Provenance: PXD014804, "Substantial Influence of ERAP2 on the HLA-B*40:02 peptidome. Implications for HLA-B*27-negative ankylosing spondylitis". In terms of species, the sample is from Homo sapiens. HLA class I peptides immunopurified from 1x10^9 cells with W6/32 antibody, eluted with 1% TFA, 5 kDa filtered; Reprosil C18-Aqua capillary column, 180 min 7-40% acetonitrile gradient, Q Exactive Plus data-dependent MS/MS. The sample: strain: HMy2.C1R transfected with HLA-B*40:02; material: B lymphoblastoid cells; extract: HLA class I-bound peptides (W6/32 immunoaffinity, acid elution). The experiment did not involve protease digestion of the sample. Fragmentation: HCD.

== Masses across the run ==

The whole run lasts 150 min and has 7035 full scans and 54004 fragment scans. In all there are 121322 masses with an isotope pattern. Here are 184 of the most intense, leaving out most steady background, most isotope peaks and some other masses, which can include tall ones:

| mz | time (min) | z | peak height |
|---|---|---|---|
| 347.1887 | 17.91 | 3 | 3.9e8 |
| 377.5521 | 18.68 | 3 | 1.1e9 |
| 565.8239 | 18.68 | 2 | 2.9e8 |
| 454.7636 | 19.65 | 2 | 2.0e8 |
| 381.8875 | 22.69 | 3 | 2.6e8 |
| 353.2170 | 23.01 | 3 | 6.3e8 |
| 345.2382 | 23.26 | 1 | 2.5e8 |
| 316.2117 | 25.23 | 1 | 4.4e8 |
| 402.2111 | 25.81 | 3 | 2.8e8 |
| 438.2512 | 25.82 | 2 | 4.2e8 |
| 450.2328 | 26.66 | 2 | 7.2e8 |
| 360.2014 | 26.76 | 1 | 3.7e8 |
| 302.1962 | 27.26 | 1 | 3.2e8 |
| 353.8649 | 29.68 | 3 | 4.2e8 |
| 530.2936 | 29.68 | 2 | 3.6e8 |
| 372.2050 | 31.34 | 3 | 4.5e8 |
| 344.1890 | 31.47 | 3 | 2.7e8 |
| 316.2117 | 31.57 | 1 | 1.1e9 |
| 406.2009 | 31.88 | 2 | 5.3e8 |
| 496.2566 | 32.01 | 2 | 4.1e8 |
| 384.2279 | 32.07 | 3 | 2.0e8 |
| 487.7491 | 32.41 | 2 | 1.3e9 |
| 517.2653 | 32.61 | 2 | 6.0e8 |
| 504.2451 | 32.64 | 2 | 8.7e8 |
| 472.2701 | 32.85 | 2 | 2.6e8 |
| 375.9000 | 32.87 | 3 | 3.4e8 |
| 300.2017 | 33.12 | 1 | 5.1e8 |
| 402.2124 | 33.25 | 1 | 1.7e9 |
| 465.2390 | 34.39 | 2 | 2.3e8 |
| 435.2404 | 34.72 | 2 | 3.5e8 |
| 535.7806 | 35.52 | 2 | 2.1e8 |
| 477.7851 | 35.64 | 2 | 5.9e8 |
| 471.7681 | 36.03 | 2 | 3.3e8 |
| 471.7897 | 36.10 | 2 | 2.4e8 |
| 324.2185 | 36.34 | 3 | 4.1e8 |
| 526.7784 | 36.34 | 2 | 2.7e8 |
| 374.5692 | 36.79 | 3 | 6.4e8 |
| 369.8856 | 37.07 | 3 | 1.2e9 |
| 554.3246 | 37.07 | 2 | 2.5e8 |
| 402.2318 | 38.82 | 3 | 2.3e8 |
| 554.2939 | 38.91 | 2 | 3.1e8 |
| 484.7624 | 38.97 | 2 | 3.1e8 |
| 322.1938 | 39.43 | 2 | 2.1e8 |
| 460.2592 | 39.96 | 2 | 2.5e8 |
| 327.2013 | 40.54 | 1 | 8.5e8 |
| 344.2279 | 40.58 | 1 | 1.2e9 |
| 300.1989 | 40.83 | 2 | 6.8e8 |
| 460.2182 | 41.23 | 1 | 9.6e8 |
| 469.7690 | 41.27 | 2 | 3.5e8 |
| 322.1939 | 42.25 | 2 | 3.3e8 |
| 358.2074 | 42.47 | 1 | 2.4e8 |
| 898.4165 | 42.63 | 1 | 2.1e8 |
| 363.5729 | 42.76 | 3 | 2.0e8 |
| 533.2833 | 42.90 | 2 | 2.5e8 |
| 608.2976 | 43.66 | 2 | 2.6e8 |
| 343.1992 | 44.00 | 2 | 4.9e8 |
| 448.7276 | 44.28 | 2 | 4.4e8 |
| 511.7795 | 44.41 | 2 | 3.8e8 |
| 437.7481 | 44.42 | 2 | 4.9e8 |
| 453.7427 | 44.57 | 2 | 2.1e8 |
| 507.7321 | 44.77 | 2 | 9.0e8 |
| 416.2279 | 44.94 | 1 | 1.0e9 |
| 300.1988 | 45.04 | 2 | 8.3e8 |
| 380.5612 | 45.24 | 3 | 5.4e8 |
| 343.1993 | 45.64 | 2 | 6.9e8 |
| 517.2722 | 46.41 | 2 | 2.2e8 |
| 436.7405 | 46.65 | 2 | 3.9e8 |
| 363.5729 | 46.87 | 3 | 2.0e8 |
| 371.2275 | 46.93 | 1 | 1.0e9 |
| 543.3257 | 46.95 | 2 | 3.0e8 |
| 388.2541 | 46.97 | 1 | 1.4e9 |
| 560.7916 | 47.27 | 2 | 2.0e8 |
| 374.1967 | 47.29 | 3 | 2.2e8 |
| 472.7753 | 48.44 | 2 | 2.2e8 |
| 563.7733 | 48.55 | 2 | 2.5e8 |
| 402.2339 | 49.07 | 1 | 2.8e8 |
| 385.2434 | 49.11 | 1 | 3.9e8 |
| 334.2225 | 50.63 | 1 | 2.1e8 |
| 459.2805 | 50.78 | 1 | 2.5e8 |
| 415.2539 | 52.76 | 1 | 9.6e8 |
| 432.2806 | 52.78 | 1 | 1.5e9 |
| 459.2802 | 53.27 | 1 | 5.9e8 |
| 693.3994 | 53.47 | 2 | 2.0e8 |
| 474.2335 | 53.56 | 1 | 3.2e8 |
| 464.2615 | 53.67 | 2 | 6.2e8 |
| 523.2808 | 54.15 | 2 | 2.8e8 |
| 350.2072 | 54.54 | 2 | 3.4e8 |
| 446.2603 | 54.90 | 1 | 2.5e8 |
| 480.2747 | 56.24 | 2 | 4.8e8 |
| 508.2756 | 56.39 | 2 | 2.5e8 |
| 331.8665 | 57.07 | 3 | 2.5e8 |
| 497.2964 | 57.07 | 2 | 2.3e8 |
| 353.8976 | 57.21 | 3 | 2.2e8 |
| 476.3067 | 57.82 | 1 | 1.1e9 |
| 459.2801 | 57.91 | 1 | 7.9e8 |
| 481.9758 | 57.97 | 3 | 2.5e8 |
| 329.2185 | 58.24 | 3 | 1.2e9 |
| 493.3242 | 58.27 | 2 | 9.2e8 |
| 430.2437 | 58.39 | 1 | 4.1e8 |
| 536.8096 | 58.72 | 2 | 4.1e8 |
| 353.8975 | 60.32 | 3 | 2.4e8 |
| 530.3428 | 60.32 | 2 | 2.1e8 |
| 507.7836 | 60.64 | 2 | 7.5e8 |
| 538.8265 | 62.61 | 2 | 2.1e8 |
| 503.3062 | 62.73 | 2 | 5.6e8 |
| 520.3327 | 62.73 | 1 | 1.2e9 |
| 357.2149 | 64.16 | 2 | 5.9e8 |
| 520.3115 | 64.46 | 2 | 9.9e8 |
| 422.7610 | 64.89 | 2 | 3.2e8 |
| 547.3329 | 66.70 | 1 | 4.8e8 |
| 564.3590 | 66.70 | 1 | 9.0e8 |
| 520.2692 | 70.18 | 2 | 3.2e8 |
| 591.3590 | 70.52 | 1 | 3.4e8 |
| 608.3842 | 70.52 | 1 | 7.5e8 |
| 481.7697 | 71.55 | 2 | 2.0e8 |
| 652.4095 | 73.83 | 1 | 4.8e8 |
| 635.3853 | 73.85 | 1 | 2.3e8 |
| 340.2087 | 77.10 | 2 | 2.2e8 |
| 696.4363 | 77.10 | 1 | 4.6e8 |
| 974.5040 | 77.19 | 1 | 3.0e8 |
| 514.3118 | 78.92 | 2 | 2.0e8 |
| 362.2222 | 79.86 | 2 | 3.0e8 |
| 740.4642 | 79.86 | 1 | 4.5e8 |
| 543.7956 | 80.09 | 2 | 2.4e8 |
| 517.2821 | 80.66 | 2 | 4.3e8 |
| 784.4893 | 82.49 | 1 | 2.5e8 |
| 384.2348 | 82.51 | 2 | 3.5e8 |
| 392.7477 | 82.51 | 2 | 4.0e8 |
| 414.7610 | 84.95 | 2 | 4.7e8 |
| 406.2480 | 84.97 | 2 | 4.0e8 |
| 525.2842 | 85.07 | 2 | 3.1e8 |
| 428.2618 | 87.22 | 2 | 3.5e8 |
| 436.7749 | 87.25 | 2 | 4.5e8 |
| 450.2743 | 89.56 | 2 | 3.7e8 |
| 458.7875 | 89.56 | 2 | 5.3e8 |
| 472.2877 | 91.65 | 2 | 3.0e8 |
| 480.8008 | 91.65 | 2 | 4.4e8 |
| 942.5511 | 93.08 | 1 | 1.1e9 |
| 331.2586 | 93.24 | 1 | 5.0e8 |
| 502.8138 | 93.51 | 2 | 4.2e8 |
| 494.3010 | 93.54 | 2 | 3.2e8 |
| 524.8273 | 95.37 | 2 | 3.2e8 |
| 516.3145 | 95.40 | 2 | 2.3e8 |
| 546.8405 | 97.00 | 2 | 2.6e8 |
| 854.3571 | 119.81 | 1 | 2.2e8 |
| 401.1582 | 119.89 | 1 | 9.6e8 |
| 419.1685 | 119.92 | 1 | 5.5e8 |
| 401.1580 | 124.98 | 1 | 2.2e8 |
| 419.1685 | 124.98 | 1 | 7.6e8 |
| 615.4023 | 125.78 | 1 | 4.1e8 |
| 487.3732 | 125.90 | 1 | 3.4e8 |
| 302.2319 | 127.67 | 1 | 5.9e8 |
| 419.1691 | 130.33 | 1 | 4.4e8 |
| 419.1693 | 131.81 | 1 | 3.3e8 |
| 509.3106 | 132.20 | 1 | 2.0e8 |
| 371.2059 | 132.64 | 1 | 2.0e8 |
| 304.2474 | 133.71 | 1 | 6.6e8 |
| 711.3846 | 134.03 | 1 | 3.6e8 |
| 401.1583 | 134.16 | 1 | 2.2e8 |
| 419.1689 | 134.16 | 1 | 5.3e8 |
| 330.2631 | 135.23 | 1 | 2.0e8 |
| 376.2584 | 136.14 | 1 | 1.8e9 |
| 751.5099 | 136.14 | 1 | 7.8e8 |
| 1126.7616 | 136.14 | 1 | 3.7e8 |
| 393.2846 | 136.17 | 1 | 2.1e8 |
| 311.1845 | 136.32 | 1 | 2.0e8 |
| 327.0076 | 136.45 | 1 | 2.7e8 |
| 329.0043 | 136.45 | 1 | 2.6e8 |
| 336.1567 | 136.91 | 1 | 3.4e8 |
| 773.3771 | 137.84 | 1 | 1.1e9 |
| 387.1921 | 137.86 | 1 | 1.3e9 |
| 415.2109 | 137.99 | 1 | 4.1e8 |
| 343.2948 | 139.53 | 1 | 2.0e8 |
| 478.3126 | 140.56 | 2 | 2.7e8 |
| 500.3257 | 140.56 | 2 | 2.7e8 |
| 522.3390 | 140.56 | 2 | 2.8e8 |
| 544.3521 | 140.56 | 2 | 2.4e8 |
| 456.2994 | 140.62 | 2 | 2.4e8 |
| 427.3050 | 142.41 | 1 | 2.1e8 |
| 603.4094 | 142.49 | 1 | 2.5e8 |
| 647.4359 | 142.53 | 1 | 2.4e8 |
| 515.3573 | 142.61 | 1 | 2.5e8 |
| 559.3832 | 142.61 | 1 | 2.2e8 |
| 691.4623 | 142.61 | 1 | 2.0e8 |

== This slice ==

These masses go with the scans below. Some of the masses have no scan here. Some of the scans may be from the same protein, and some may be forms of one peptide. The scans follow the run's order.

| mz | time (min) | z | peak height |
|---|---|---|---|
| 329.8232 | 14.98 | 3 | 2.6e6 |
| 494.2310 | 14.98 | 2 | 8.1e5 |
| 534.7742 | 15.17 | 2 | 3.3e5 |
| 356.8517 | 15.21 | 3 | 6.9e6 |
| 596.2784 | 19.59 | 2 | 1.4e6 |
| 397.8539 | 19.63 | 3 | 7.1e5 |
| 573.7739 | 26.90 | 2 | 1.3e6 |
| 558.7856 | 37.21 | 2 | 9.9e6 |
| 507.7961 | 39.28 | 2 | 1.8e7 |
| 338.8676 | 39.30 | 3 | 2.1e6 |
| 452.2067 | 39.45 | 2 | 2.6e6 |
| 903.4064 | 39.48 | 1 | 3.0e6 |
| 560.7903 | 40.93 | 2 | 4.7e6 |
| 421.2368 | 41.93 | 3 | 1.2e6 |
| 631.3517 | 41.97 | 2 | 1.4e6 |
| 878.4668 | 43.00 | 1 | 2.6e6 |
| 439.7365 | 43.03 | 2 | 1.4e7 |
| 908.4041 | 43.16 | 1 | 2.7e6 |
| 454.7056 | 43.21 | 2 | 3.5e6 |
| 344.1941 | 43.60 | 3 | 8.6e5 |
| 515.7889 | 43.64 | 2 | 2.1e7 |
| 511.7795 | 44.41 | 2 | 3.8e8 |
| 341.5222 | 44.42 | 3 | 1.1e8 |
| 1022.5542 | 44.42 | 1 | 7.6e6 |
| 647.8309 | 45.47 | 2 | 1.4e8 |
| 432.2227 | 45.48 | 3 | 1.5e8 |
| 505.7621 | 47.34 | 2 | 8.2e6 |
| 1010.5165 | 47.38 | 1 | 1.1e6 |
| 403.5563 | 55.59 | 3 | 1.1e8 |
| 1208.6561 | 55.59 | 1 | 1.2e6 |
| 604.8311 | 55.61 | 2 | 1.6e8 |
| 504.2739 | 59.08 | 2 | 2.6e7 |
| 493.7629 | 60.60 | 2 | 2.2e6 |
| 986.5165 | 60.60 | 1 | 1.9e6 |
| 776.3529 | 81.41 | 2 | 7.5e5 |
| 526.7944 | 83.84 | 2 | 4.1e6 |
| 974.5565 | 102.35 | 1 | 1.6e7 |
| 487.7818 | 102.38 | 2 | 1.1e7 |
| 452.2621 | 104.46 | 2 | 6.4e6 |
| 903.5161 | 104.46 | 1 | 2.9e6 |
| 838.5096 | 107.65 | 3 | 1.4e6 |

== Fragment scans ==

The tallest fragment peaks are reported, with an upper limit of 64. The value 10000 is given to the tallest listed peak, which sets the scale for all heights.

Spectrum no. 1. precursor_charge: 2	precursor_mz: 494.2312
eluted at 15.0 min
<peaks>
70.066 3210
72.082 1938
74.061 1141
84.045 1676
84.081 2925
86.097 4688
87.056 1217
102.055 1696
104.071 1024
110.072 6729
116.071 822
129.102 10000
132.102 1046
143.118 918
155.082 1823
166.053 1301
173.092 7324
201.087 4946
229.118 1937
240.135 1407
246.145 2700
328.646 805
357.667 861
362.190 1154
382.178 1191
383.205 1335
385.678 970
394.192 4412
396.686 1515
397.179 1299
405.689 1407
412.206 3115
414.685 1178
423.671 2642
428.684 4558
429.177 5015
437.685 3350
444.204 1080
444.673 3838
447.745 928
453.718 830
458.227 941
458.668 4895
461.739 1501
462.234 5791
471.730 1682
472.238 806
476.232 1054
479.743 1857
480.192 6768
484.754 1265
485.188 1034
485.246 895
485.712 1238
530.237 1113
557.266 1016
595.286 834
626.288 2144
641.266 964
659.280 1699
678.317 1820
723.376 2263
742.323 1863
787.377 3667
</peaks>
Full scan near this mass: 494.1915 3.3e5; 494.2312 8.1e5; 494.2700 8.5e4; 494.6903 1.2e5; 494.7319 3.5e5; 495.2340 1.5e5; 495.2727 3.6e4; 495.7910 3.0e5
ID: AEKEM(ox)HNL (99%)
Identified fragments:
132.102	y1
246.145	y2
383.205	y3
530.237	y4
659.280	y5
787.377	y6
394.192	y6++
201.087	b2
458.227	b4
742.323	b6
428.684	b7++
229.118	y2-NH3
595.286	y5-CH4SO
641.266	y5-H2O
723.376	y6-CH4SO
362.190	y6-CH4SO++
385.678	y6-NH3++
678.317	b6-CH4SO
173.092	a2
462.234	precursor-CH4SO++
485.712	precursor-NH3++
84.045	E-H2O immonium
84.081	K-NH3 immonium
86.097	L/I immonium
87.056	N immonium
102.055	E immonium
110.072	H immonium

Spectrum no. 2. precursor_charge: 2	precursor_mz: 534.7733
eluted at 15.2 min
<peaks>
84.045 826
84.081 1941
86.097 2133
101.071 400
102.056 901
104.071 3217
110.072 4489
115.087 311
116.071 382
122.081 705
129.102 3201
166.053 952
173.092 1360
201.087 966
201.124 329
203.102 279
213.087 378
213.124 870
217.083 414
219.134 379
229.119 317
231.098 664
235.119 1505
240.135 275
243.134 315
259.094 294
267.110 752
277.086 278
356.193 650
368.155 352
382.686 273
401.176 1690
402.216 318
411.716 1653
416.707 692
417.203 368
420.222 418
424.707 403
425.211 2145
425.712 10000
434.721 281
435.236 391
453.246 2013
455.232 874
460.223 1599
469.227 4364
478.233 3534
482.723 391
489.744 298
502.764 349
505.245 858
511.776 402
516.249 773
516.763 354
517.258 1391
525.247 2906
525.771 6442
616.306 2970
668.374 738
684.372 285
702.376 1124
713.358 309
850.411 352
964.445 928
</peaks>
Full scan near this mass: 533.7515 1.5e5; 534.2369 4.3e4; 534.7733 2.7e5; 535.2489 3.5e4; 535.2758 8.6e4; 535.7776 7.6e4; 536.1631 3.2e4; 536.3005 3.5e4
ID: REDSKPHSL (98%)
Identified fragments:
219.134	y2
356.193	y3
453.246	y4
668.374	y6
401.176	b3
616.306	b5
713.358	b6
850.411	b7
425.712	b7++
469.227	b8++
201.124	y2-H2O
435.236	y4-H2O
416.707	b7-H2O++
417.203	b7-NH3++
460.223	b8-H2O++
525.771	precursor-H2O++
235.119	internal-PH
84.045	E-H2O immonium
84.081	K-NH3 immonium
86.097	L/I immonium
102.056	E immonium
110.072	H immonium

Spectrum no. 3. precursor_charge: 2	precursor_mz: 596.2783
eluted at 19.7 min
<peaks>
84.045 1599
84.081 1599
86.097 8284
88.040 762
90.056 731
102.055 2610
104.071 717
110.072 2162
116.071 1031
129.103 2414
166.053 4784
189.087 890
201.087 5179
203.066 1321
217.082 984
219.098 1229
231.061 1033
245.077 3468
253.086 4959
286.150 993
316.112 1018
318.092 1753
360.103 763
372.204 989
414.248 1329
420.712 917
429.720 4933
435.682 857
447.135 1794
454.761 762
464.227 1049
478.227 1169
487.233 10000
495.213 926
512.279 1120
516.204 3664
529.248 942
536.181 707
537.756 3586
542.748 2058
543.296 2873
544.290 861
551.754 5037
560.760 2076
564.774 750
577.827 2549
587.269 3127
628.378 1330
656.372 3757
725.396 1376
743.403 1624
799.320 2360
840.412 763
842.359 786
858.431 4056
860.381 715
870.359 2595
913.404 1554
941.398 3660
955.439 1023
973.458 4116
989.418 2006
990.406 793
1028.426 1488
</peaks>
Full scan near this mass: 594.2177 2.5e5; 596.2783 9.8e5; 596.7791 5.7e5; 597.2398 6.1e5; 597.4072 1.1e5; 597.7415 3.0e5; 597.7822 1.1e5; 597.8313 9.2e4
ID: REKEISDDEA (99%)
Identified fragments:
90.056	y1
219.098	y2
536.181	y5
286.150	b2
414.248	b3
543.296	b4
656.372	b5
743.403	b6
372.204	b6++
858.431	b7
429.720	b7++
973.458	b8
487.233	b8++
551.754	b9++
201.087	y2-H2O
316.112	y3-H2O
725.396	b6-H2O
840.412	b7-H2O
420.712	b7-H2O++
955.439	b8-H2O
478.227	b8-H2O++
542.748	b9-H2O++
628.378	a5
587.269	precursor-H2O++
203.066	internal-SD
217.082	internal-DE-CO
231.061	internal-DD
245.077	internal-DE
318.092	internal-SDD
360.103	internal-DDE
447.135	internal-SDDE
84.045	E-H2O immonium
84.081	K-NH3 immonium
86.097	L/I immonium
88.040	D immonium
102.055	E immonium

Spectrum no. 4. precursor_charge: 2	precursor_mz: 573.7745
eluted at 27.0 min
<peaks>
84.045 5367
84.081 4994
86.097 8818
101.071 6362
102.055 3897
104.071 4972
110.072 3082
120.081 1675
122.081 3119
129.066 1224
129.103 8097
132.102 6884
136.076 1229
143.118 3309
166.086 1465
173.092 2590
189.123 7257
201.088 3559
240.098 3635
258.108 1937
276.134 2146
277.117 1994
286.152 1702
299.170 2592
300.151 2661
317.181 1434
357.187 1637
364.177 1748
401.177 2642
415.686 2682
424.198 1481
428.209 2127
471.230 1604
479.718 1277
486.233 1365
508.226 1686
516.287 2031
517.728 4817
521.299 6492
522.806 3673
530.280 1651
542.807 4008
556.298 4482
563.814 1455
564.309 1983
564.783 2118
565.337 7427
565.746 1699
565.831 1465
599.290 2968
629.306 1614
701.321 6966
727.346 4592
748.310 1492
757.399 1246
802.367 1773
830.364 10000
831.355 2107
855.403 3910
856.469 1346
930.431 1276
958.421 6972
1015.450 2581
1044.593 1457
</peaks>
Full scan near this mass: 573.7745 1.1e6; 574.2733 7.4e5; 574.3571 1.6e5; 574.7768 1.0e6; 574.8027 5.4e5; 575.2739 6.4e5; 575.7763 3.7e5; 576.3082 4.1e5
ID: AERESQEQGL (99%)
Identified fragments:
132.102	y1
189.123	y2
317.181	y3
201.088	b2
357.187	b3
486.233	b4
701.321	b6
830.364	b7
415.686	b7++
958.421	b8
479.718	b8++
1015.450	b9
508.226	b9++
299.170	y3-H2O
300.151	y3-NH3
428.209	y4-H2O
173.092	a2
802.367	a7
930.431	a8
84.045	E-H2O immonium
86.097	L/I immonium
101.071	Q immonium
102.055	E immonium

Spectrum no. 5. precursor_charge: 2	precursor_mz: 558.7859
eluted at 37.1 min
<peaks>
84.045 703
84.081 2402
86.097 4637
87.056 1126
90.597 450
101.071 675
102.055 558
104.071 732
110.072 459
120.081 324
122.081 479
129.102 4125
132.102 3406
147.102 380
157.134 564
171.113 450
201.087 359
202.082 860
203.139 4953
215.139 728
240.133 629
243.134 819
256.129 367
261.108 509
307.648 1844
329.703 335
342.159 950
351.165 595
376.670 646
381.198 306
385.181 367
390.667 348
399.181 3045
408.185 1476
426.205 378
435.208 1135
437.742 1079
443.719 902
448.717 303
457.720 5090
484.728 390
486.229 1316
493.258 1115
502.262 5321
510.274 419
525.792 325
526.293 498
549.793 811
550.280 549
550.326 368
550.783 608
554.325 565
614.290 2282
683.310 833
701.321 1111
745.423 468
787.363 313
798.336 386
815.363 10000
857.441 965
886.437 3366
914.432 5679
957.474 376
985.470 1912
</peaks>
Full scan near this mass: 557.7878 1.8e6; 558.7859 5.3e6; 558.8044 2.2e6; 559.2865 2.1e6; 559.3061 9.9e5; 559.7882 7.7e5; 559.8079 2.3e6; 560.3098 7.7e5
ID: REAEQSNVAL (99%)
Identified fragments:
132.102	y1
203.139	y2
486.229	b4
614.290	b5
307.648	b5++
701.321	b6
351.165	b6++
815.363	b7
408.185	b7++
914.432	b8
457.720	b8++
985.470	b9
683.310	b6-H2O
342.159	b6-H2O++
798.336	b7-NH3
399.181	b7-H2O++
448.717	b8-H2O++
484.728	b9-NH3++
886.437	a8
957.474	a9
171.113	internal-VA
201.087	internal-EA
202.082	internal-SN
84.045	E-H2O immonium
86.097	L/I immonium
87.056	N immonium
101.071	Q immonium
102.055	E immonium

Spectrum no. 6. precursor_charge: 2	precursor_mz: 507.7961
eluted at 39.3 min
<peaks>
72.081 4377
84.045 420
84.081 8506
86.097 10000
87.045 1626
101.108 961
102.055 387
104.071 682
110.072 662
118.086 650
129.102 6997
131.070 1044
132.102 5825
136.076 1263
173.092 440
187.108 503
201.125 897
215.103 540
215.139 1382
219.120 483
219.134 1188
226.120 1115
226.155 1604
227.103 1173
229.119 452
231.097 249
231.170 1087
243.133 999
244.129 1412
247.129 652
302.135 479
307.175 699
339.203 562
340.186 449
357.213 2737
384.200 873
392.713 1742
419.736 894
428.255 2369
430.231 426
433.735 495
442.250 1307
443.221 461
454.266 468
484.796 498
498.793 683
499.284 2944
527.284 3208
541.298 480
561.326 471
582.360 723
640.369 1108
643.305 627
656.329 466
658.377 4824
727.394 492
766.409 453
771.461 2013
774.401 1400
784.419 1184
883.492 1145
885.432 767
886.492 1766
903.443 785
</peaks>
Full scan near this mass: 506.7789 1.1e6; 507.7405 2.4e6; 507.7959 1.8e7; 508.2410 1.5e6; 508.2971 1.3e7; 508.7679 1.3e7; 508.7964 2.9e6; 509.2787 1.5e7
ID: KDLPKSDVL (99%)
Identified fragments:
132.102	y1
231.170	y2
561.326	y5
658.377	y6
771.461	y7
886.492	y8
244.129	b2
357.213	b3
454.266	b4
582.360	b5
784.419	b7
392.713	b7++
883.492	b8
442.250	b8++
640.369	y6-H2O
226.120	b2-H2O
227.103	b2-NH3
339.203	b3-H2O
340.186	b3-NH3
766.409	b7-H2O
384.200	b7-NH3++
433.735	b8-NH3++
101.108	a1
498.793	precursor-H2O++
499.284	precursor-NH3++
187.108	internal-DV-CO
201.125	internal-DL-CO
215.103	internal-DV
226.155	internal-PK
229.119	internal-DL
302.135	internal-SDV
430.231	internal-KSDV
527.284	internal-PKSDV
72.081	V immonium
84.081	K-NH3 immonium
86.097	L/I immonium

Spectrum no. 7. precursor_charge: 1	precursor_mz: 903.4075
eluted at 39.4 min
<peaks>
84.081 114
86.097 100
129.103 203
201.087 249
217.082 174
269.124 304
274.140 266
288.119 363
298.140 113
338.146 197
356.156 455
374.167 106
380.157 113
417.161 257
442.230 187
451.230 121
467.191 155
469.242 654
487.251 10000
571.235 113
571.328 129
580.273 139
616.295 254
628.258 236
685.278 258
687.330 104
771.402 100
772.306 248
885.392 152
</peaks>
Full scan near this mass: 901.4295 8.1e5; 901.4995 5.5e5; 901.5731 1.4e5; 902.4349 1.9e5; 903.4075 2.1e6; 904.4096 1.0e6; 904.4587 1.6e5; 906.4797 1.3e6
ID: SEAEPGGGSL (99%)
Identified fragments:
487.251	y6
616.295	y7
687.330	y8
217.082	b2
288.119	b3
417.161	b4
571.235	b6
628.258	b7
685.278	b8
772.306	b9
469.242	y6-H2O
885.392	precursor-H2O
201.087	internal-EA
269.124	internal-PGGG
298.140	internal-AEP
356.156	internal-PGGGS
86.097	L/I immonium

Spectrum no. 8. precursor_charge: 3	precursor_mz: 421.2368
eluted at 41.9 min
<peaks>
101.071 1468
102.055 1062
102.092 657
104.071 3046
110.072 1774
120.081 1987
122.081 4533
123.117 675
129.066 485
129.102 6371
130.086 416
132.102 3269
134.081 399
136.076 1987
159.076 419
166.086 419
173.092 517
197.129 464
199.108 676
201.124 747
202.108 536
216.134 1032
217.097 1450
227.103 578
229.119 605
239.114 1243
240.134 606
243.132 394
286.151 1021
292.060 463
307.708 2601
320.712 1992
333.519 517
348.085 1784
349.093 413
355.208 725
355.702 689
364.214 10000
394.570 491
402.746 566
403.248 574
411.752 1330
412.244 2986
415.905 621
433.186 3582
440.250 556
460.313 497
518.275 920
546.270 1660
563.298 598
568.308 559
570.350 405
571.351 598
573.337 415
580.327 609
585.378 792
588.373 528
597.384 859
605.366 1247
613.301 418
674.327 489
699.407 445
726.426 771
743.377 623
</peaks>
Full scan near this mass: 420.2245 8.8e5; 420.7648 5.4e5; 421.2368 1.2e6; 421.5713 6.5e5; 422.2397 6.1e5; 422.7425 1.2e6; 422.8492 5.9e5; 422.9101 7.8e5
ID: REM(ox)LQQSKIL (99%)
Identified fragments:
132.102	y1
460.313	y4
588.373	y5
286.151	b2
433.186	b3
217.097	b3++
546.270	b4
674.327	b5
699.407	y6-NH3
518.275	a4
101.071	Q immonium
102.055	E immonium

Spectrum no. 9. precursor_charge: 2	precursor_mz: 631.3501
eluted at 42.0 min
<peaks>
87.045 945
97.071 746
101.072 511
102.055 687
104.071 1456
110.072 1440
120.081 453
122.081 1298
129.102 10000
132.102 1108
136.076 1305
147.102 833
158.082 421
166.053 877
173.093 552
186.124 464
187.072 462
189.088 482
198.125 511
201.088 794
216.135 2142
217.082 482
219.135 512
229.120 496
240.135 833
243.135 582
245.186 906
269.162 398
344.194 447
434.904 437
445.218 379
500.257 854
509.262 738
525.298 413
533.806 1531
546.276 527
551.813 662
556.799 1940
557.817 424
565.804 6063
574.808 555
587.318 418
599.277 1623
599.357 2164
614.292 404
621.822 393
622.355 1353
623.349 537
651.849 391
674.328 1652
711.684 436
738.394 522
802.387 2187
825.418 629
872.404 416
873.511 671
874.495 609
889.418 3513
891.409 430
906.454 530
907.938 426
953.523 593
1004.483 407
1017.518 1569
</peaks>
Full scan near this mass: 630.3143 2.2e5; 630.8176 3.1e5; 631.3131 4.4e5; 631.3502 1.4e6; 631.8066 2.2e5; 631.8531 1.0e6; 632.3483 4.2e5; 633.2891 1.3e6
Same neutral mass as scan 8, at another charge and at about the same time. The peaks in common include that scan's b4, b5 and y1.
ID: REM(ox)LQQSKIL (99%)
Identified fragments:
132.102	y1
245.186	y2
546.276	b4
674.328	b5
802.387	b6
889.418	b7
445.218	b7++
1017.518	b8
509.262	b8++
565.804	b9++
738.394	b6-CH4SO
825.418	b7-CH4SO
872.404	b7-NH3
953.523	b8-CH4SO
500.257	b8-H2O++
556.799	b9-H2O++
622.355	precursor-H2O++
344.194	internal-QSK
101.072	Q immonium
102.055	E immonium

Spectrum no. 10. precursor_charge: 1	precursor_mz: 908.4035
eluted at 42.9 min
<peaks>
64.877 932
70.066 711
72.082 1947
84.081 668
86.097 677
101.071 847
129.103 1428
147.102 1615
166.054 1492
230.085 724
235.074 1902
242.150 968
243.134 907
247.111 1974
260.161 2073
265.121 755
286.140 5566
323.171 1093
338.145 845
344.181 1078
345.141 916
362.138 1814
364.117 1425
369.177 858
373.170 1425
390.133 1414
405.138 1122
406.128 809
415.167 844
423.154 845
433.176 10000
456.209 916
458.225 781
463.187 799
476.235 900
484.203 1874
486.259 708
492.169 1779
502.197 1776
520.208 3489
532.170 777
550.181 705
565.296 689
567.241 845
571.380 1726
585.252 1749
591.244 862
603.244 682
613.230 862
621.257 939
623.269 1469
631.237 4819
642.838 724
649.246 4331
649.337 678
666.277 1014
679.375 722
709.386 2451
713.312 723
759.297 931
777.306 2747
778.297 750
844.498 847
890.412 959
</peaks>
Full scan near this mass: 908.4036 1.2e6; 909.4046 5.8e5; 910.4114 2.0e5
ID: ADVM(ox)SEQL (99%)
Identified fragments:
260.161	y2
476.235	y4
623.269	y5
286.140	b3
433.176	b4
520.208	b5
649.246	b6
777.306	b7
242.150	y2-H2O
458.225	y4-H2O
369.177	b4-CH4SO
415.167	b4-H2O
456.209	b5-CH4SO
502.197	b5-H2O
585.252	b6-CH4SO
631.237	b6-H2O
713.312	b7-CH4SO
759.297	b7-H2O
621.257	a6
235.074	internal-M(ox)S
247.111	internal-VM(ox)
345.141	internal-SEQ
362.138	internal-DVM(ox)
364.117	internal-M(ox)SE
463.187	internal-VM(ox)SE
72.082	V immonium
86.097	L/I immonium
101.071	Q immonium

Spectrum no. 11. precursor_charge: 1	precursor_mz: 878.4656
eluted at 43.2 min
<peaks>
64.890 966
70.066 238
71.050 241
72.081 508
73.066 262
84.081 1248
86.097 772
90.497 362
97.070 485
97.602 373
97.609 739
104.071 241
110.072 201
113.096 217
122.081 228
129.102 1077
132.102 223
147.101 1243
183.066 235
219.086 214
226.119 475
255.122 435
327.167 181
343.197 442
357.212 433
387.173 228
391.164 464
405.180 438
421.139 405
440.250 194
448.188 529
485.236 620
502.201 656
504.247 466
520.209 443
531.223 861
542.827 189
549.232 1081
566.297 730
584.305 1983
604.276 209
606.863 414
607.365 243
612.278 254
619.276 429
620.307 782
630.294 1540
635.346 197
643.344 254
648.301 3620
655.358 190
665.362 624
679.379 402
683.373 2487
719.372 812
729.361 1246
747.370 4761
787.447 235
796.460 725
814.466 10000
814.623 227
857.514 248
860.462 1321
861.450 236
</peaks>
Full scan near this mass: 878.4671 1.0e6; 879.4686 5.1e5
ID: KDM(ox)GTVVL (99%)
Identified fragments:
132.102	y1
635.346	y6
391.164	b3
448.188	b4
549.232	b5
648.301	b6
747.370	b7
327.167	b3-CH4SO
485.236	b5-CH4SO
531.223	b5-H2O
584.305	b6-CH4SO
630.294	b6-H2O
683.373	b7-CH4SO
729.361	b7-H2O
620.307	a6
719.372	a7
814.466	precursor-CH4SO
860.462	precursor-H2O
357.212	internal-GTVV
405.180	internal-M(ox)GTV
421.139	internal-DM(ox)GT
72.081	V immonium
84.081	K-NH3 immonium
86.097	L/I immonium

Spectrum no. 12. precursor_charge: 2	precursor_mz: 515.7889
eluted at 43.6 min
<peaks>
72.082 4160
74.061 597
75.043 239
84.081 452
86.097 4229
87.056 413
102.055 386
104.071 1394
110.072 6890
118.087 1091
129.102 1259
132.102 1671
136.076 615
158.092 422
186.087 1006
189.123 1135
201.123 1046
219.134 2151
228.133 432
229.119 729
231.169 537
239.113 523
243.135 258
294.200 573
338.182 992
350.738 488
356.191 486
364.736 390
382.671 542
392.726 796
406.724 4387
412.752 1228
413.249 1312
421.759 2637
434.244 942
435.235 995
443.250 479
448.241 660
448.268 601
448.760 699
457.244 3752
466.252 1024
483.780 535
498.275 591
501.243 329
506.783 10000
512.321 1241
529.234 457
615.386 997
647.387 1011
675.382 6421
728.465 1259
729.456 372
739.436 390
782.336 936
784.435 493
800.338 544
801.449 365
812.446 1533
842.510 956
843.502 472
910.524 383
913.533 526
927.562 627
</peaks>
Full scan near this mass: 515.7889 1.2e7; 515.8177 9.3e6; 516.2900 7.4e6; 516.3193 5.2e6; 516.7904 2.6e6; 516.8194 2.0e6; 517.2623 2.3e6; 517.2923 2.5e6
ID: REILYHTV (95%)
Identified fragments:
118.087	y1
219.134	y2
356.191	y3
512.321	b4
675.382	b5
812.446	b6
406.724	b6++
457.244	b7++
201.123	y2-H2O
338.182	y3-H2O
501.243	y4-H2O
448.241	b7-H2O++
647.387	a5
506.783	precursor-H2O++
239.113	internal-HT
243.135	internal-EI
72.082	V immonium
74.061	T immonium
86.097	L/I immonium
102.055	E immonium
110.072	H immonium
136.076	Y immonium

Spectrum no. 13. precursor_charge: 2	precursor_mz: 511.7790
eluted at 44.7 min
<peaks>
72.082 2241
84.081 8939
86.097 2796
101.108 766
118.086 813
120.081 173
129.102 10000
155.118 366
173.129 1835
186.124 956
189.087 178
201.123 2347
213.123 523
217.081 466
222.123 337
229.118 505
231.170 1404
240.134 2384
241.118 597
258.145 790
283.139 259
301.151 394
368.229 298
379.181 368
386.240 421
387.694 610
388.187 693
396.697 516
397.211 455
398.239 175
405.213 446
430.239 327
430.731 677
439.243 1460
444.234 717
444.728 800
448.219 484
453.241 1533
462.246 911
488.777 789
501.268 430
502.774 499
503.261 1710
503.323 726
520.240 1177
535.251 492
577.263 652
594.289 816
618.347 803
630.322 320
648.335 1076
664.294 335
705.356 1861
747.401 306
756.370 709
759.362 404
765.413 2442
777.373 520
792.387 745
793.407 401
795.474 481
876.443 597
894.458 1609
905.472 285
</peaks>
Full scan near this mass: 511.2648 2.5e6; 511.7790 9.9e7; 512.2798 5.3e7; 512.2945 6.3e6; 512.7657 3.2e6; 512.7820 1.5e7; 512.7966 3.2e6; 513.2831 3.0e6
ID: KEFDGKSLV (99%)
Identified fragments:
118.086	y1
231.170	y2
503.323	y5
618.347	y6
765.413	y7
894.458	y8
258.145	b2
405.213	b3
520.240	b4
577.263	b5
705.356	b6
792.387	b7
396.697	b7++
905.472	b8
453.241	b8++
747.401	y7-H2O
876.443	y8-H2O
240.134	b2-H2O
241.118	b2-NH3
388.187	b3-NH3
387.694	b7-H2O++
444.234	b8-H2O++
444.728	b8-NH3++
101.108	a1
502.774	precursor-H2O++
173.129	internal-SL-CO
186.124	internal-GK
201.123	internal-SL
301.151	internal-DGK
386.240	internal-GKSL
448.219	internal-FDGK
72.082	V immonium
84.081	K-NH3 immonium
86.097	L/I immonium
120.081	F immonium

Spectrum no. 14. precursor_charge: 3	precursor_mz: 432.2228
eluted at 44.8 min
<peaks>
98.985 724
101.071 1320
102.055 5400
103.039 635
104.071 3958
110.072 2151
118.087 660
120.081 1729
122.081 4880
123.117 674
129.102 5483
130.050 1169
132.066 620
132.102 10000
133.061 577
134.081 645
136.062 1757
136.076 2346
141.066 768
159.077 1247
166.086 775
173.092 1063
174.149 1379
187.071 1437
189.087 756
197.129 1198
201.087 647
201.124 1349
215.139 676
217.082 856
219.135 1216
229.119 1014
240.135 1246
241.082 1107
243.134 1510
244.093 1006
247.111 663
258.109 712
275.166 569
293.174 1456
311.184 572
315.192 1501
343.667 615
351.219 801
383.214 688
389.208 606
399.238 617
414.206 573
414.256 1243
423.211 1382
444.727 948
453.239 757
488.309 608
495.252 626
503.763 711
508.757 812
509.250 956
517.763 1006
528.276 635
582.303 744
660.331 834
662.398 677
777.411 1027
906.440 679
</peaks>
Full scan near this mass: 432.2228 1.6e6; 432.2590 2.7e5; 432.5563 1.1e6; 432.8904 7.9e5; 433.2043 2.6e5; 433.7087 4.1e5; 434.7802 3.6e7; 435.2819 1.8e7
ID: KEKYIDQEEL (99%)
Identified fragments:
132.102	y1
662.398	b5
777.411	b6
389.208	b6++
453.239	b7++
517.763	b8++
243.134	y2-H2O
240.135	b2-H2O
444.727	b7-NH3++
508.757	b8-H2O++
509.250	b8-NH3++
101.071	Q immonium
102.055	E immonium
136.076	Y immonium

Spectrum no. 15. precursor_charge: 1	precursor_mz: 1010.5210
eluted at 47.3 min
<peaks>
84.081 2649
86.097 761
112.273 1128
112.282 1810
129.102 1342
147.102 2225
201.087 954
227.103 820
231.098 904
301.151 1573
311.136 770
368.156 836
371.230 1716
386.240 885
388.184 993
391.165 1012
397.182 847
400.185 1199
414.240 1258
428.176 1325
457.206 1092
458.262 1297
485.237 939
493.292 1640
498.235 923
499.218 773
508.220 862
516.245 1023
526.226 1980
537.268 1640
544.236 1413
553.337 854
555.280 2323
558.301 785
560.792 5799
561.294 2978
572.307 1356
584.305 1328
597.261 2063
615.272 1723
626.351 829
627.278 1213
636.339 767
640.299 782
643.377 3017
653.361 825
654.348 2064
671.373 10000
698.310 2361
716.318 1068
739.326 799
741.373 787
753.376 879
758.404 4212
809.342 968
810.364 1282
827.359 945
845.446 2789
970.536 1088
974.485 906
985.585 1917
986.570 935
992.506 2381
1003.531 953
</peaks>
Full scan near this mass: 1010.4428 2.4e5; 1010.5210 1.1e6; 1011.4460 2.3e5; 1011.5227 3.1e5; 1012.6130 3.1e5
ID: KEISNVSSF (99%)
Identified fragments:
640.299	y6
753.376	y7
371.230	b3
458.262	b4
572.307	b5
671.373	b6
758.404	b7
845.446	b8
555.280	b5-NH3
653.361	b6-H2O
654.348	b6-NH3
741.373	b7-NH3
643.377	a6
992.506	precursor-H2O
301.151	internal-SNV
388.184	internal-SNVS
84.081	K-NH3 immonium
86.097	L/I immonium

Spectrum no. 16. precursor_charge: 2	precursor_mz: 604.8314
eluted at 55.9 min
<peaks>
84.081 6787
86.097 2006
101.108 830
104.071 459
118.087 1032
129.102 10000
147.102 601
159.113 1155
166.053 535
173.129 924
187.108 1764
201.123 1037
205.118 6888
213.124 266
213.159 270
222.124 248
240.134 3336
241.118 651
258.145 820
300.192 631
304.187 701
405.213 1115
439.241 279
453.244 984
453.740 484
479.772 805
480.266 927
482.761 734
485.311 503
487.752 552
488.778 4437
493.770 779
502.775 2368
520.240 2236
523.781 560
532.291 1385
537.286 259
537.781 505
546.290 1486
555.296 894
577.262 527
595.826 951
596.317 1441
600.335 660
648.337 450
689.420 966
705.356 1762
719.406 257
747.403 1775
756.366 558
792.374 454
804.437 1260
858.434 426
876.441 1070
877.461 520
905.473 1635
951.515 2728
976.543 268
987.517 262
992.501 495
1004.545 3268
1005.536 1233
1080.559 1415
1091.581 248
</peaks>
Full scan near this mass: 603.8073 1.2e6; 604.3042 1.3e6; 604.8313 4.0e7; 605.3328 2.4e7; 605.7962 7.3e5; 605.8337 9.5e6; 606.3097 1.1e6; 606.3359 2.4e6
Compared with scan 13, this peptide measures about 186.10 Da heavier. Shared peaks include that scan's b2, b3, b4, b5, b6, b8, b8++ and y1. Shifted by that mass: that scan's y5 to 689.420 (y7 here), y7 to 951.515 (y9 here), y8 to 1080.559 (y10 here).
ID: KEFDGKSLVSV (99%)
Identified fragments:
118.087	y1
205.118	y2
304.187	y3
689.420	y7
951.515	y9
1080.559	y10
258.145	b2
405.213	b3
520.240	b4
577.262	b5
705.356	b6
905.473	b8
453.244	b8++
1004.545	b9
502.775	b9++
1091.581	b10
546.290	b10++
187.108	y2-H2O
240.134	b2-H2O
241.118	b2-NH3
987.517	b9-NH3
493.770	b9-H2O++
537.286	b10-H2O++
537.781	b10-NH3++
101.108	a1
976.543	a9
595.826	precursor-H2O++
596.317	precursor-NH3++
173.129	internal-SL-CO
201.123	internal-SL
213.159	internal-LV
300.192	internal-SLV
84.081	K-NH3 immonium
86.097	L/I immonium

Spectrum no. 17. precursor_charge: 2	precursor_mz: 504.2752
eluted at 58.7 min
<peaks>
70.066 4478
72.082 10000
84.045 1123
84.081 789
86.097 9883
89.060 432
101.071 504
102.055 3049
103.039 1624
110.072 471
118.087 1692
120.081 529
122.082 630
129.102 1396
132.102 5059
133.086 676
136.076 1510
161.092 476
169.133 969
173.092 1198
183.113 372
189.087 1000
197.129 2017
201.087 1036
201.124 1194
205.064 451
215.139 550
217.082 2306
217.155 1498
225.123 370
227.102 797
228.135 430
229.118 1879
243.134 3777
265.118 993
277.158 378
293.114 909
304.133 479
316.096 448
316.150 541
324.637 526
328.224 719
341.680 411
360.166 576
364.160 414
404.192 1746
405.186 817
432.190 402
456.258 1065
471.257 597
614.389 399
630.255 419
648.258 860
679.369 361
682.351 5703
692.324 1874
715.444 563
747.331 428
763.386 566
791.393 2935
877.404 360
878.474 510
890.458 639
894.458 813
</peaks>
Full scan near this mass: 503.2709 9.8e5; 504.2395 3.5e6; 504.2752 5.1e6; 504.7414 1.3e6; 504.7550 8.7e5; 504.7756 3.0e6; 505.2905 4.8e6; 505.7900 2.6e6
ID: IDQKVYEL (15%) / IDQKVYEI (15%)
These differ only by I and L, which have the same mass.
Identified fragments (best match):
132.102	y1
894.458	y7
229.118	b2
243.134	y2-H2O
201.124	a2
471.257	internal-DQKV
72.082	V immonium
84.045	E-H2O immonium
84.081	K-NH3 immonium
86.097	L/I immonium
101.071	Q immonium
102.055	E immonium
136.076	Y immonium

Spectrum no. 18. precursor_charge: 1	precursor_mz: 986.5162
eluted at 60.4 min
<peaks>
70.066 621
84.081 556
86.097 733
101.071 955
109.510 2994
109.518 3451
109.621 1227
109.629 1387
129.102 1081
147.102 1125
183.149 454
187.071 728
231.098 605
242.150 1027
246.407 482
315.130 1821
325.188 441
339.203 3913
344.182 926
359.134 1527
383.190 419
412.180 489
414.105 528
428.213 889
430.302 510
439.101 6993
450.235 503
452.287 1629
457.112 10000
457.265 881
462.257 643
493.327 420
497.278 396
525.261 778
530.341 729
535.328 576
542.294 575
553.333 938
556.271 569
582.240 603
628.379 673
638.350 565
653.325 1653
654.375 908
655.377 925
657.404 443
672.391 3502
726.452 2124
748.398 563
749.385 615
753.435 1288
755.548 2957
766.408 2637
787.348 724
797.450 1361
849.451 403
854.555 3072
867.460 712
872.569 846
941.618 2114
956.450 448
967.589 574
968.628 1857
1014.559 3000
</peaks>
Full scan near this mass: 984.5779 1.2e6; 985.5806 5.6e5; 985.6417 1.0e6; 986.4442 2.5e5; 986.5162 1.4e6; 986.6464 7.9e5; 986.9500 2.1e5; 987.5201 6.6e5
ID: GEQPLQLTT (99%)
Identified fragments:
462.257	y4
672.391	y6
187.071	b2
315.130	b3
412.180	b4
525.261	b5
653.325	b6
766.408	b7
867.460	b8
654.375	y6-H2O
748.398	b7-H2O
749.385	b7-NH3
849.451	b8-H2O
70.066	P immonium
86.097	L/I immonium
101.071	Q immonium
Looks chimeric with: TELLIRKL/1 at m/z 985.64, with b2 231.098, b3 344.182, b4 457.265, b6 726.452, y6 755.548

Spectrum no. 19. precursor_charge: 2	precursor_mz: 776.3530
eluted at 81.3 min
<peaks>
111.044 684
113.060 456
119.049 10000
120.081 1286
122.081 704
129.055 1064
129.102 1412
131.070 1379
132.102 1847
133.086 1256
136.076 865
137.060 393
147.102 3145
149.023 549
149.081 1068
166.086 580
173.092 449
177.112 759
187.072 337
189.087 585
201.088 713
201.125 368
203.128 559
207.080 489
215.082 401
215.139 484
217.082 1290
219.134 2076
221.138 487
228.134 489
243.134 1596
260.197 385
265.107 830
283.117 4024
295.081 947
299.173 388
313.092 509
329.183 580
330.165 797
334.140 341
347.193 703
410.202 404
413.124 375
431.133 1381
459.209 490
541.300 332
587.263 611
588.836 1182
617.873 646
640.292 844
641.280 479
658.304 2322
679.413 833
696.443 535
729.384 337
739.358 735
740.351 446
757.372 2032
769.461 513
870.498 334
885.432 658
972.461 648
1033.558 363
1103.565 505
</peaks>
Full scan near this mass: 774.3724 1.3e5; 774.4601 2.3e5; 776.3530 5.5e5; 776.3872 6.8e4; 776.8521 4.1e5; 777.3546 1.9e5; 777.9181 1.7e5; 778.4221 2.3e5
ID: none found

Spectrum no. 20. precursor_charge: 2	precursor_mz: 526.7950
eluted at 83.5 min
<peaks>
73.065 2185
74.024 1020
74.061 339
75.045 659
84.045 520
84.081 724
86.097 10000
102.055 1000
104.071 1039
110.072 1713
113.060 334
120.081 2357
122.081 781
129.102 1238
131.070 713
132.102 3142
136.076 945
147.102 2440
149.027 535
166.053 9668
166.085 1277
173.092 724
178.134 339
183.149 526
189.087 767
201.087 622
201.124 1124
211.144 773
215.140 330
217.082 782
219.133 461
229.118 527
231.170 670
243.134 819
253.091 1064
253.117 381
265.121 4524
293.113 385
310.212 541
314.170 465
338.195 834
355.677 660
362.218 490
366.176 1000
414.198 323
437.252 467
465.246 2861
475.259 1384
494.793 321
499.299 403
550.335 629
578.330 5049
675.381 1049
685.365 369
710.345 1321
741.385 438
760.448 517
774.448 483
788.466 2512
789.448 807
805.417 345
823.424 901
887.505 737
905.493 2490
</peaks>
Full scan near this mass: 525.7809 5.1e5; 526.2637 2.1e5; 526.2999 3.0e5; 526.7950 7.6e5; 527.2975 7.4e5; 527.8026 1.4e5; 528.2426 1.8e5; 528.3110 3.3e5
ID: HDLVLPLVM(ox) (99%)
Identified fragments:
166.053	y1
265.121	y2
475.259	y4
253.091	b2
366.176	b3
465.246	b4
578.330	b5
675.381	b6
338.195	b6++
788.466	b7
102.055	y1-CH4SO
201.124	y2-CH4SO
437.252	a4
550.335	a5
494.793	precursor-CH4SO++
183.149	internal-LP-CO
211.144	internal-LP
229.118	internal-DL
310.212	internal-VLP
86.097	L/I immonium
110.072	H immonium

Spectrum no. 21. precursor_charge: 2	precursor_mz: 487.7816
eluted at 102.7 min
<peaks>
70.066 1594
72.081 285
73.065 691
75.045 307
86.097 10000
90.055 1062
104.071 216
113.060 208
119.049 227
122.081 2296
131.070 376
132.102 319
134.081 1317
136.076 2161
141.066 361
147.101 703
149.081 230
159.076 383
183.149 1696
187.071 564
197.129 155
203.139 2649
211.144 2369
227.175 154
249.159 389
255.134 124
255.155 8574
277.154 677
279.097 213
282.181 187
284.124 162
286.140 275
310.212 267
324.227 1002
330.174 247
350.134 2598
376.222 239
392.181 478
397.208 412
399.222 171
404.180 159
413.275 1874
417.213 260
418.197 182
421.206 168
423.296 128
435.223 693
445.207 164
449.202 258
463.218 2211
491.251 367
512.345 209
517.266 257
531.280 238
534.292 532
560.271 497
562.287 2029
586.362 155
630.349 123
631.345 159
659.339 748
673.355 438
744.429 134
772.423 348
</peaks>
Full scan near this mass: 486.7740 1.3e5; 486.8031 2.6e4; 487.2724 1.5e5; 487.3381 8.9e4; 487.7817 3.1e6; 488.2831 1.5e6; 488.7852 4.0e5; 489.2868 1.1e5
ID: ADYLVPILA (99%)
Identified fragments:
90.055	y1
203.139	y2
413.275	y4
512.345	y5
187.071	b2
350.134	b3
463.218	b4
562.287	b5
659.339	b6
772.423	b7
445.207	b4-H2O
159.076	a2
435.223	a4
534.292	a5
631.345	a6
744.429	a7
183.149	internal-PI-CO
197.129	internal-VP
211.144	internal-PI
227.175	internal-IL
249.159	internal-YL-CO
277.154	internal-YL
279.097	internal-DY
310.212	internal-LVP
324.227	internal-PIL
376.222	internal-YLV
392.181	internal-DYL
423.296	internal-LVPI
491.251	internal-DYLV
70.066	P immonium
72.081	V immonium
86.097	L/I immonium
136.076	Y immonium

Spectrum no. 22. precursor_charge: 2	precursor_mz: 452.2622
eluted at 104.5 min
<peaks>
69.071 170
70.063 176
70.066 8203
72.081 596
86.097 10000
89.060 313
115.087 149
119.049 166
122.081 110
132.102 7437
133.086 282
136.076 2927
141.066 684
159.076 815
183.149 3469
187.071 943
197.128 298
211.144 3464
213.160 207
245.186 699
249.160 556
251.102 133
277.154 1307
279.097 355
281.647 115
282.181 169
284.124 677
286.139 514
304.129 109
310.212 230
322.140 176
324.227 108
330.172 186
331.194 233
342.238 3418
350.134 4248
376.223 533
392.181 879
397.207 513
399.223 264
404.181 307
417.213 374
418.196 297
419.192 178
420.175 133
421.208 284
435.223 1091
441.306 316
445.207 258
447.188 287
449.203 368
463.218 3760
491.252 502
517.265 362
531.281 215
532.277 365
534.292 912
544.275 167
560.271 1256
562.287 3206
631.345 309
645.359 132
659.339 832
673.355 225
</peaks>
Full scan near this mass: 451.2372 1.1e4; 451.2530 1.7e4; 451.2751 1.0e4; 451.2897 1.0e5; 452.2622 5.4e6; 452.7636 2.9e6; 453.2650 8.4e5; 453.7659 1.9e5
Against scan 21, the neutral mass is about 71.04 Da lighter. The peaks in common include that scan's b2, b3, b4, b5 and b6. Shifted by that mass: that scan's y2 to 132.102 (y1 here), y4 to 342.238 (y3 here), y5 to 441.306 (y4 here).
ID: ADYLVPIL (99%)
Identified fragments:
132.102	y1
245.186	y2
342.238	y3
441.306	y4
187.071	b2
350.134	b3
463.218	b4
562.287	b5
659.339	b6
324.227	y3-H2O
445.207	b4-H2O
544.275	b5-H2O
159.076	a2
322.140	a3
435.223	a4
534.292	a5
631.345	a6
183.149	internal-PI-CO
197.128	internal-VP
211.144	internal-PI
213.160	internal-LV
249.160	internal-YL-CO
251.102	internal-DY-CO
277.154	internal-YL
279.097	internal-DY
310.212	internal-LVP
376.223	internal-YLV
392.181	internal-DYL
491.252	internal-DYLV
70.066	P immonium
72.081	V immonium
86.097	L/I immonium
136.076	Y immonium

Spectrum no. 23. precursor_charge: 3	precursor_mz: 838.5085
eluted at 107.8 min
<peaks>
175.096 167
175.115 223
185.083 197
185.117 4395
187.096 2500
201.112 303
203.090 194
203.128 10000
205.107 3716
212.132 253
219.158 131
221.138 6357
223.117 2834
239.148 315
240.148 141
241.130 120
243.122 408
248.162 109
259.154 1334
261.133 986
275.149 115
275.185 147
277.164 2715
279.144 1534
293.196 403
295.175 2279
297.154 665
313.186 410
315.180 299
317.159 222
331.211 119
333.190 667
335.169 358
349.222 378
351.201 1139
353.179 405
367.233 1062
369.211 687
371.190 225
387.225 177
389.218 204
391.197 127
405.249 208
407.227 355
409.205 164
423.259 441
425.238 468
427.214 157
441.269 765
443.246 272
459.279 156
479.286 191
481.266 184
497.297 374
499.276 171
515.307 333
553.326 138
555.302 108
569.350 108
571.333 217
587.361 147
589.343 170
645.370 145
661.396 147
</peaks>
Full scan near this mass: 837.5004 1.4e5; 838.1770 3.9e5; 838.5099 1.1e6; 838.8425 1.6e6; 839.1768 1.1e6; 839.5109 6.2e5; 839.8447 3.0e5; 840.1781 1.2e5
ID: unknown

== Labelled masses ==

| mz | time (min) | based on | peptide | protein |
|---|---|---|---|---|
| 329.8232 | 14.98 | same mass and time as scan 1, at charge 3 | AEKEM(ox)HNL | RIOK3 |
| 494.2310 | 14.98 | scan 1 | AEKEM(ox)HNL | RIOK3 |
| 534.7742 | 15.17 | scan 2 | REDSKPHSL | ATRIP |
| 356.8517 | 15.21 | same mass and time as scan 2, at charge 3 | REDSKPHSL | ATRIP |
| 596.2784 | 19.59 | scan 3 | REKEISDDEA | HSP90AB1 |
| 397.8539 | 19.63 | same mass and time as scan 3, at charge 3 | REKEISDDEA | HSP90AB1 |
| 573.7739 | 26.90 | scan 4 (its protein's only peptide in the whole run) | AERESQEQGL | HIP1R (rests on one peptide) |
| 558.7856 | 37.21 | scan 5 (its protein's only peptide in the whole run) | REAEQSNVAL | TUFT1 (rests on one peptide) |
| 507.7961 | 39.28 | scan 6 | KDLPKSDVL | MED17 |
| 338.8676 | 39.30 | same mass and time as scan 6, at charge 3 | KDLPKSDVL | MED17 |
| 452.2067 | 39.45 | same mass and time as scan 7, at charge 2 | SEAEPGGGSL | GSPT1 |
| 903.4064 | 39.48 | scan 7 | SEAEPGGGSL | GSPT1 |
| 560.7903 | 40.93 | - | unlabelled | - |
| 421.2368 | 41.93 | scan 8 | REM(ox)LQQSKIL | HSP90AB1 (or a close relative) |
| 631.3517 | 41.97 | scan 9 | REM(ox)LQQSKIL | HSP90AB1 (or a close relative) |
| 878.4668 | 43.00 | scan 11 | KDM(ox)GTVVL | GSPT1 (or a close relative) |
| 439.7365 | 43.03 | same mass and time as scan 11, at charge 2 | KDM(ox)GTVVL | GSPT1 (or a close relative) |
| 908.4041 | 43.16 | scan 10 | ADVM(ox)SEQL | RIOK3 |
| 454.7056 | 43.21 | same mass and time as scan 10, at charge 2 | ADVM(ox)SEQL | RIOK3 |
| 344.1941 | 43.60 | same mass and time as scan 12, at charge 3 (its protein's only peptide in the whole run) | REILYHTV | NCR2 (rests on one peptide) |
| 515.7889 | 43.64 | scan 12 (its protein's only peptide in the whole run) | REILYHTV | NCR2 (rests on one peptide) |
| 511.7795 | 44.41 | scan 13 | KEFDGKSLV | HSP90AB1 (or a close relative) |
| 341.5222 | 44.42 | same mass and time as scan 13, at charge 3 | KEFDGKSLV | HSP90AB1 (or a close relative) |
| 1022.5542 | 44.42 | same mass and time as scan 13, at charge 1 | KEFDGKSLV | HSP90AB1 (or a close relative) |
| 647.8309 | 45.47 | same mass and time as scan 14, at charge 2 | KEKYIDQEEL | HSP90AB1 (or a close relative) |
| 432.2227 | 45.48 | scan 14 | KEKYIDQEEL | HSP90AB1 (or a close relative) |
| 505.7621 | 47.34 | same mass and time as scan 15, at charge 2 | KEISNVSSF | RLF |
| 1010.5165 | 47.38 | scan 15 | KEISNVSSF | RLF |
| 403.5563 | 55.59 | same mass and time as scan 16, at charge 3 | KEFDGKSLVSV | HSP90AB1 (or a close relative) |
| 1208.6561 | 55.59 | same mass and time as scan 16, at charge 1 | KEFDGKSLVSV | HSP90AB1 (or a close relative) |
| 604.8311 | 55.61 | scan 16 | KEFDGKSLVSV | HSP90AB1 (or a close relative) |
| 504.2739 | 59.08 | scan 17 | IDQKVYEL (only a guess) | EIF3L, if the peptide is right |
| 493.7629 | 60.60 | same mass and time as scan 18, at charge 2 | GEQPLQLTT | CBX4 |
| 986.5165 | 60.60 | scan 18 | GEQPLQLTT | CBX4 |
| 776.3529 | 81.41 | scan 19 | unlabelled | - |
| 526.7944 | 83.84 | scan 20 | HDLVLPLVM(ox) | PELP1 |
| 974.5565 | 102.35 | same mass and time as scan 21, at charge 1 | ADYLVPILA | ARL6IP1 |
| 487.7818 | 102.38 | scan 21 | ADYLVPILA | ARL6IP1 |
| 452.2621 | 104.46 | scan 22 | ADYLVPIL | ARL6IP1 |
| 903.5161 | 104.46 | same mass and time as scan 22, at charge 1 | ADYLVPIL | ARL6IP1 |
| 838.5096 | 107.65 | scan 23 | unlabelled | - |

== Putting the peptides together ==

- Scans 1 and 10: 2 peptides of Serine/threonine-protein kinase RIO3 (RIOK3, O14730). These scans cover residues 36-43 and 329-336 of its 519 residues.
- Scans 3, 8, 9, 13, 14 and 16: 5 peptides of Heat shock protein HSP 90-beta (HSP90AB1, P08238). These scans cover residues 221-230, 273-282, 392-401 and 526-536 of its 724 residues. 4 of the peptides could also come from a close relative.
- Scans 7 and 11: 2 peptides of Eukaryotic peptide chain release factor GTP-binding subunit ERF3A (GSPT1, P15170). These scans cover residues 28-37 and 311-318 of its 499 residues. 1 of the peptides could also come from a close relative.
- Scans 21 and 22: 2 peptides of ADP-ribosylation factor-like protein 6-interacting protein 1 (ARL6IP1, Q15041). These scans cover residues 80-88 of its 203 residues.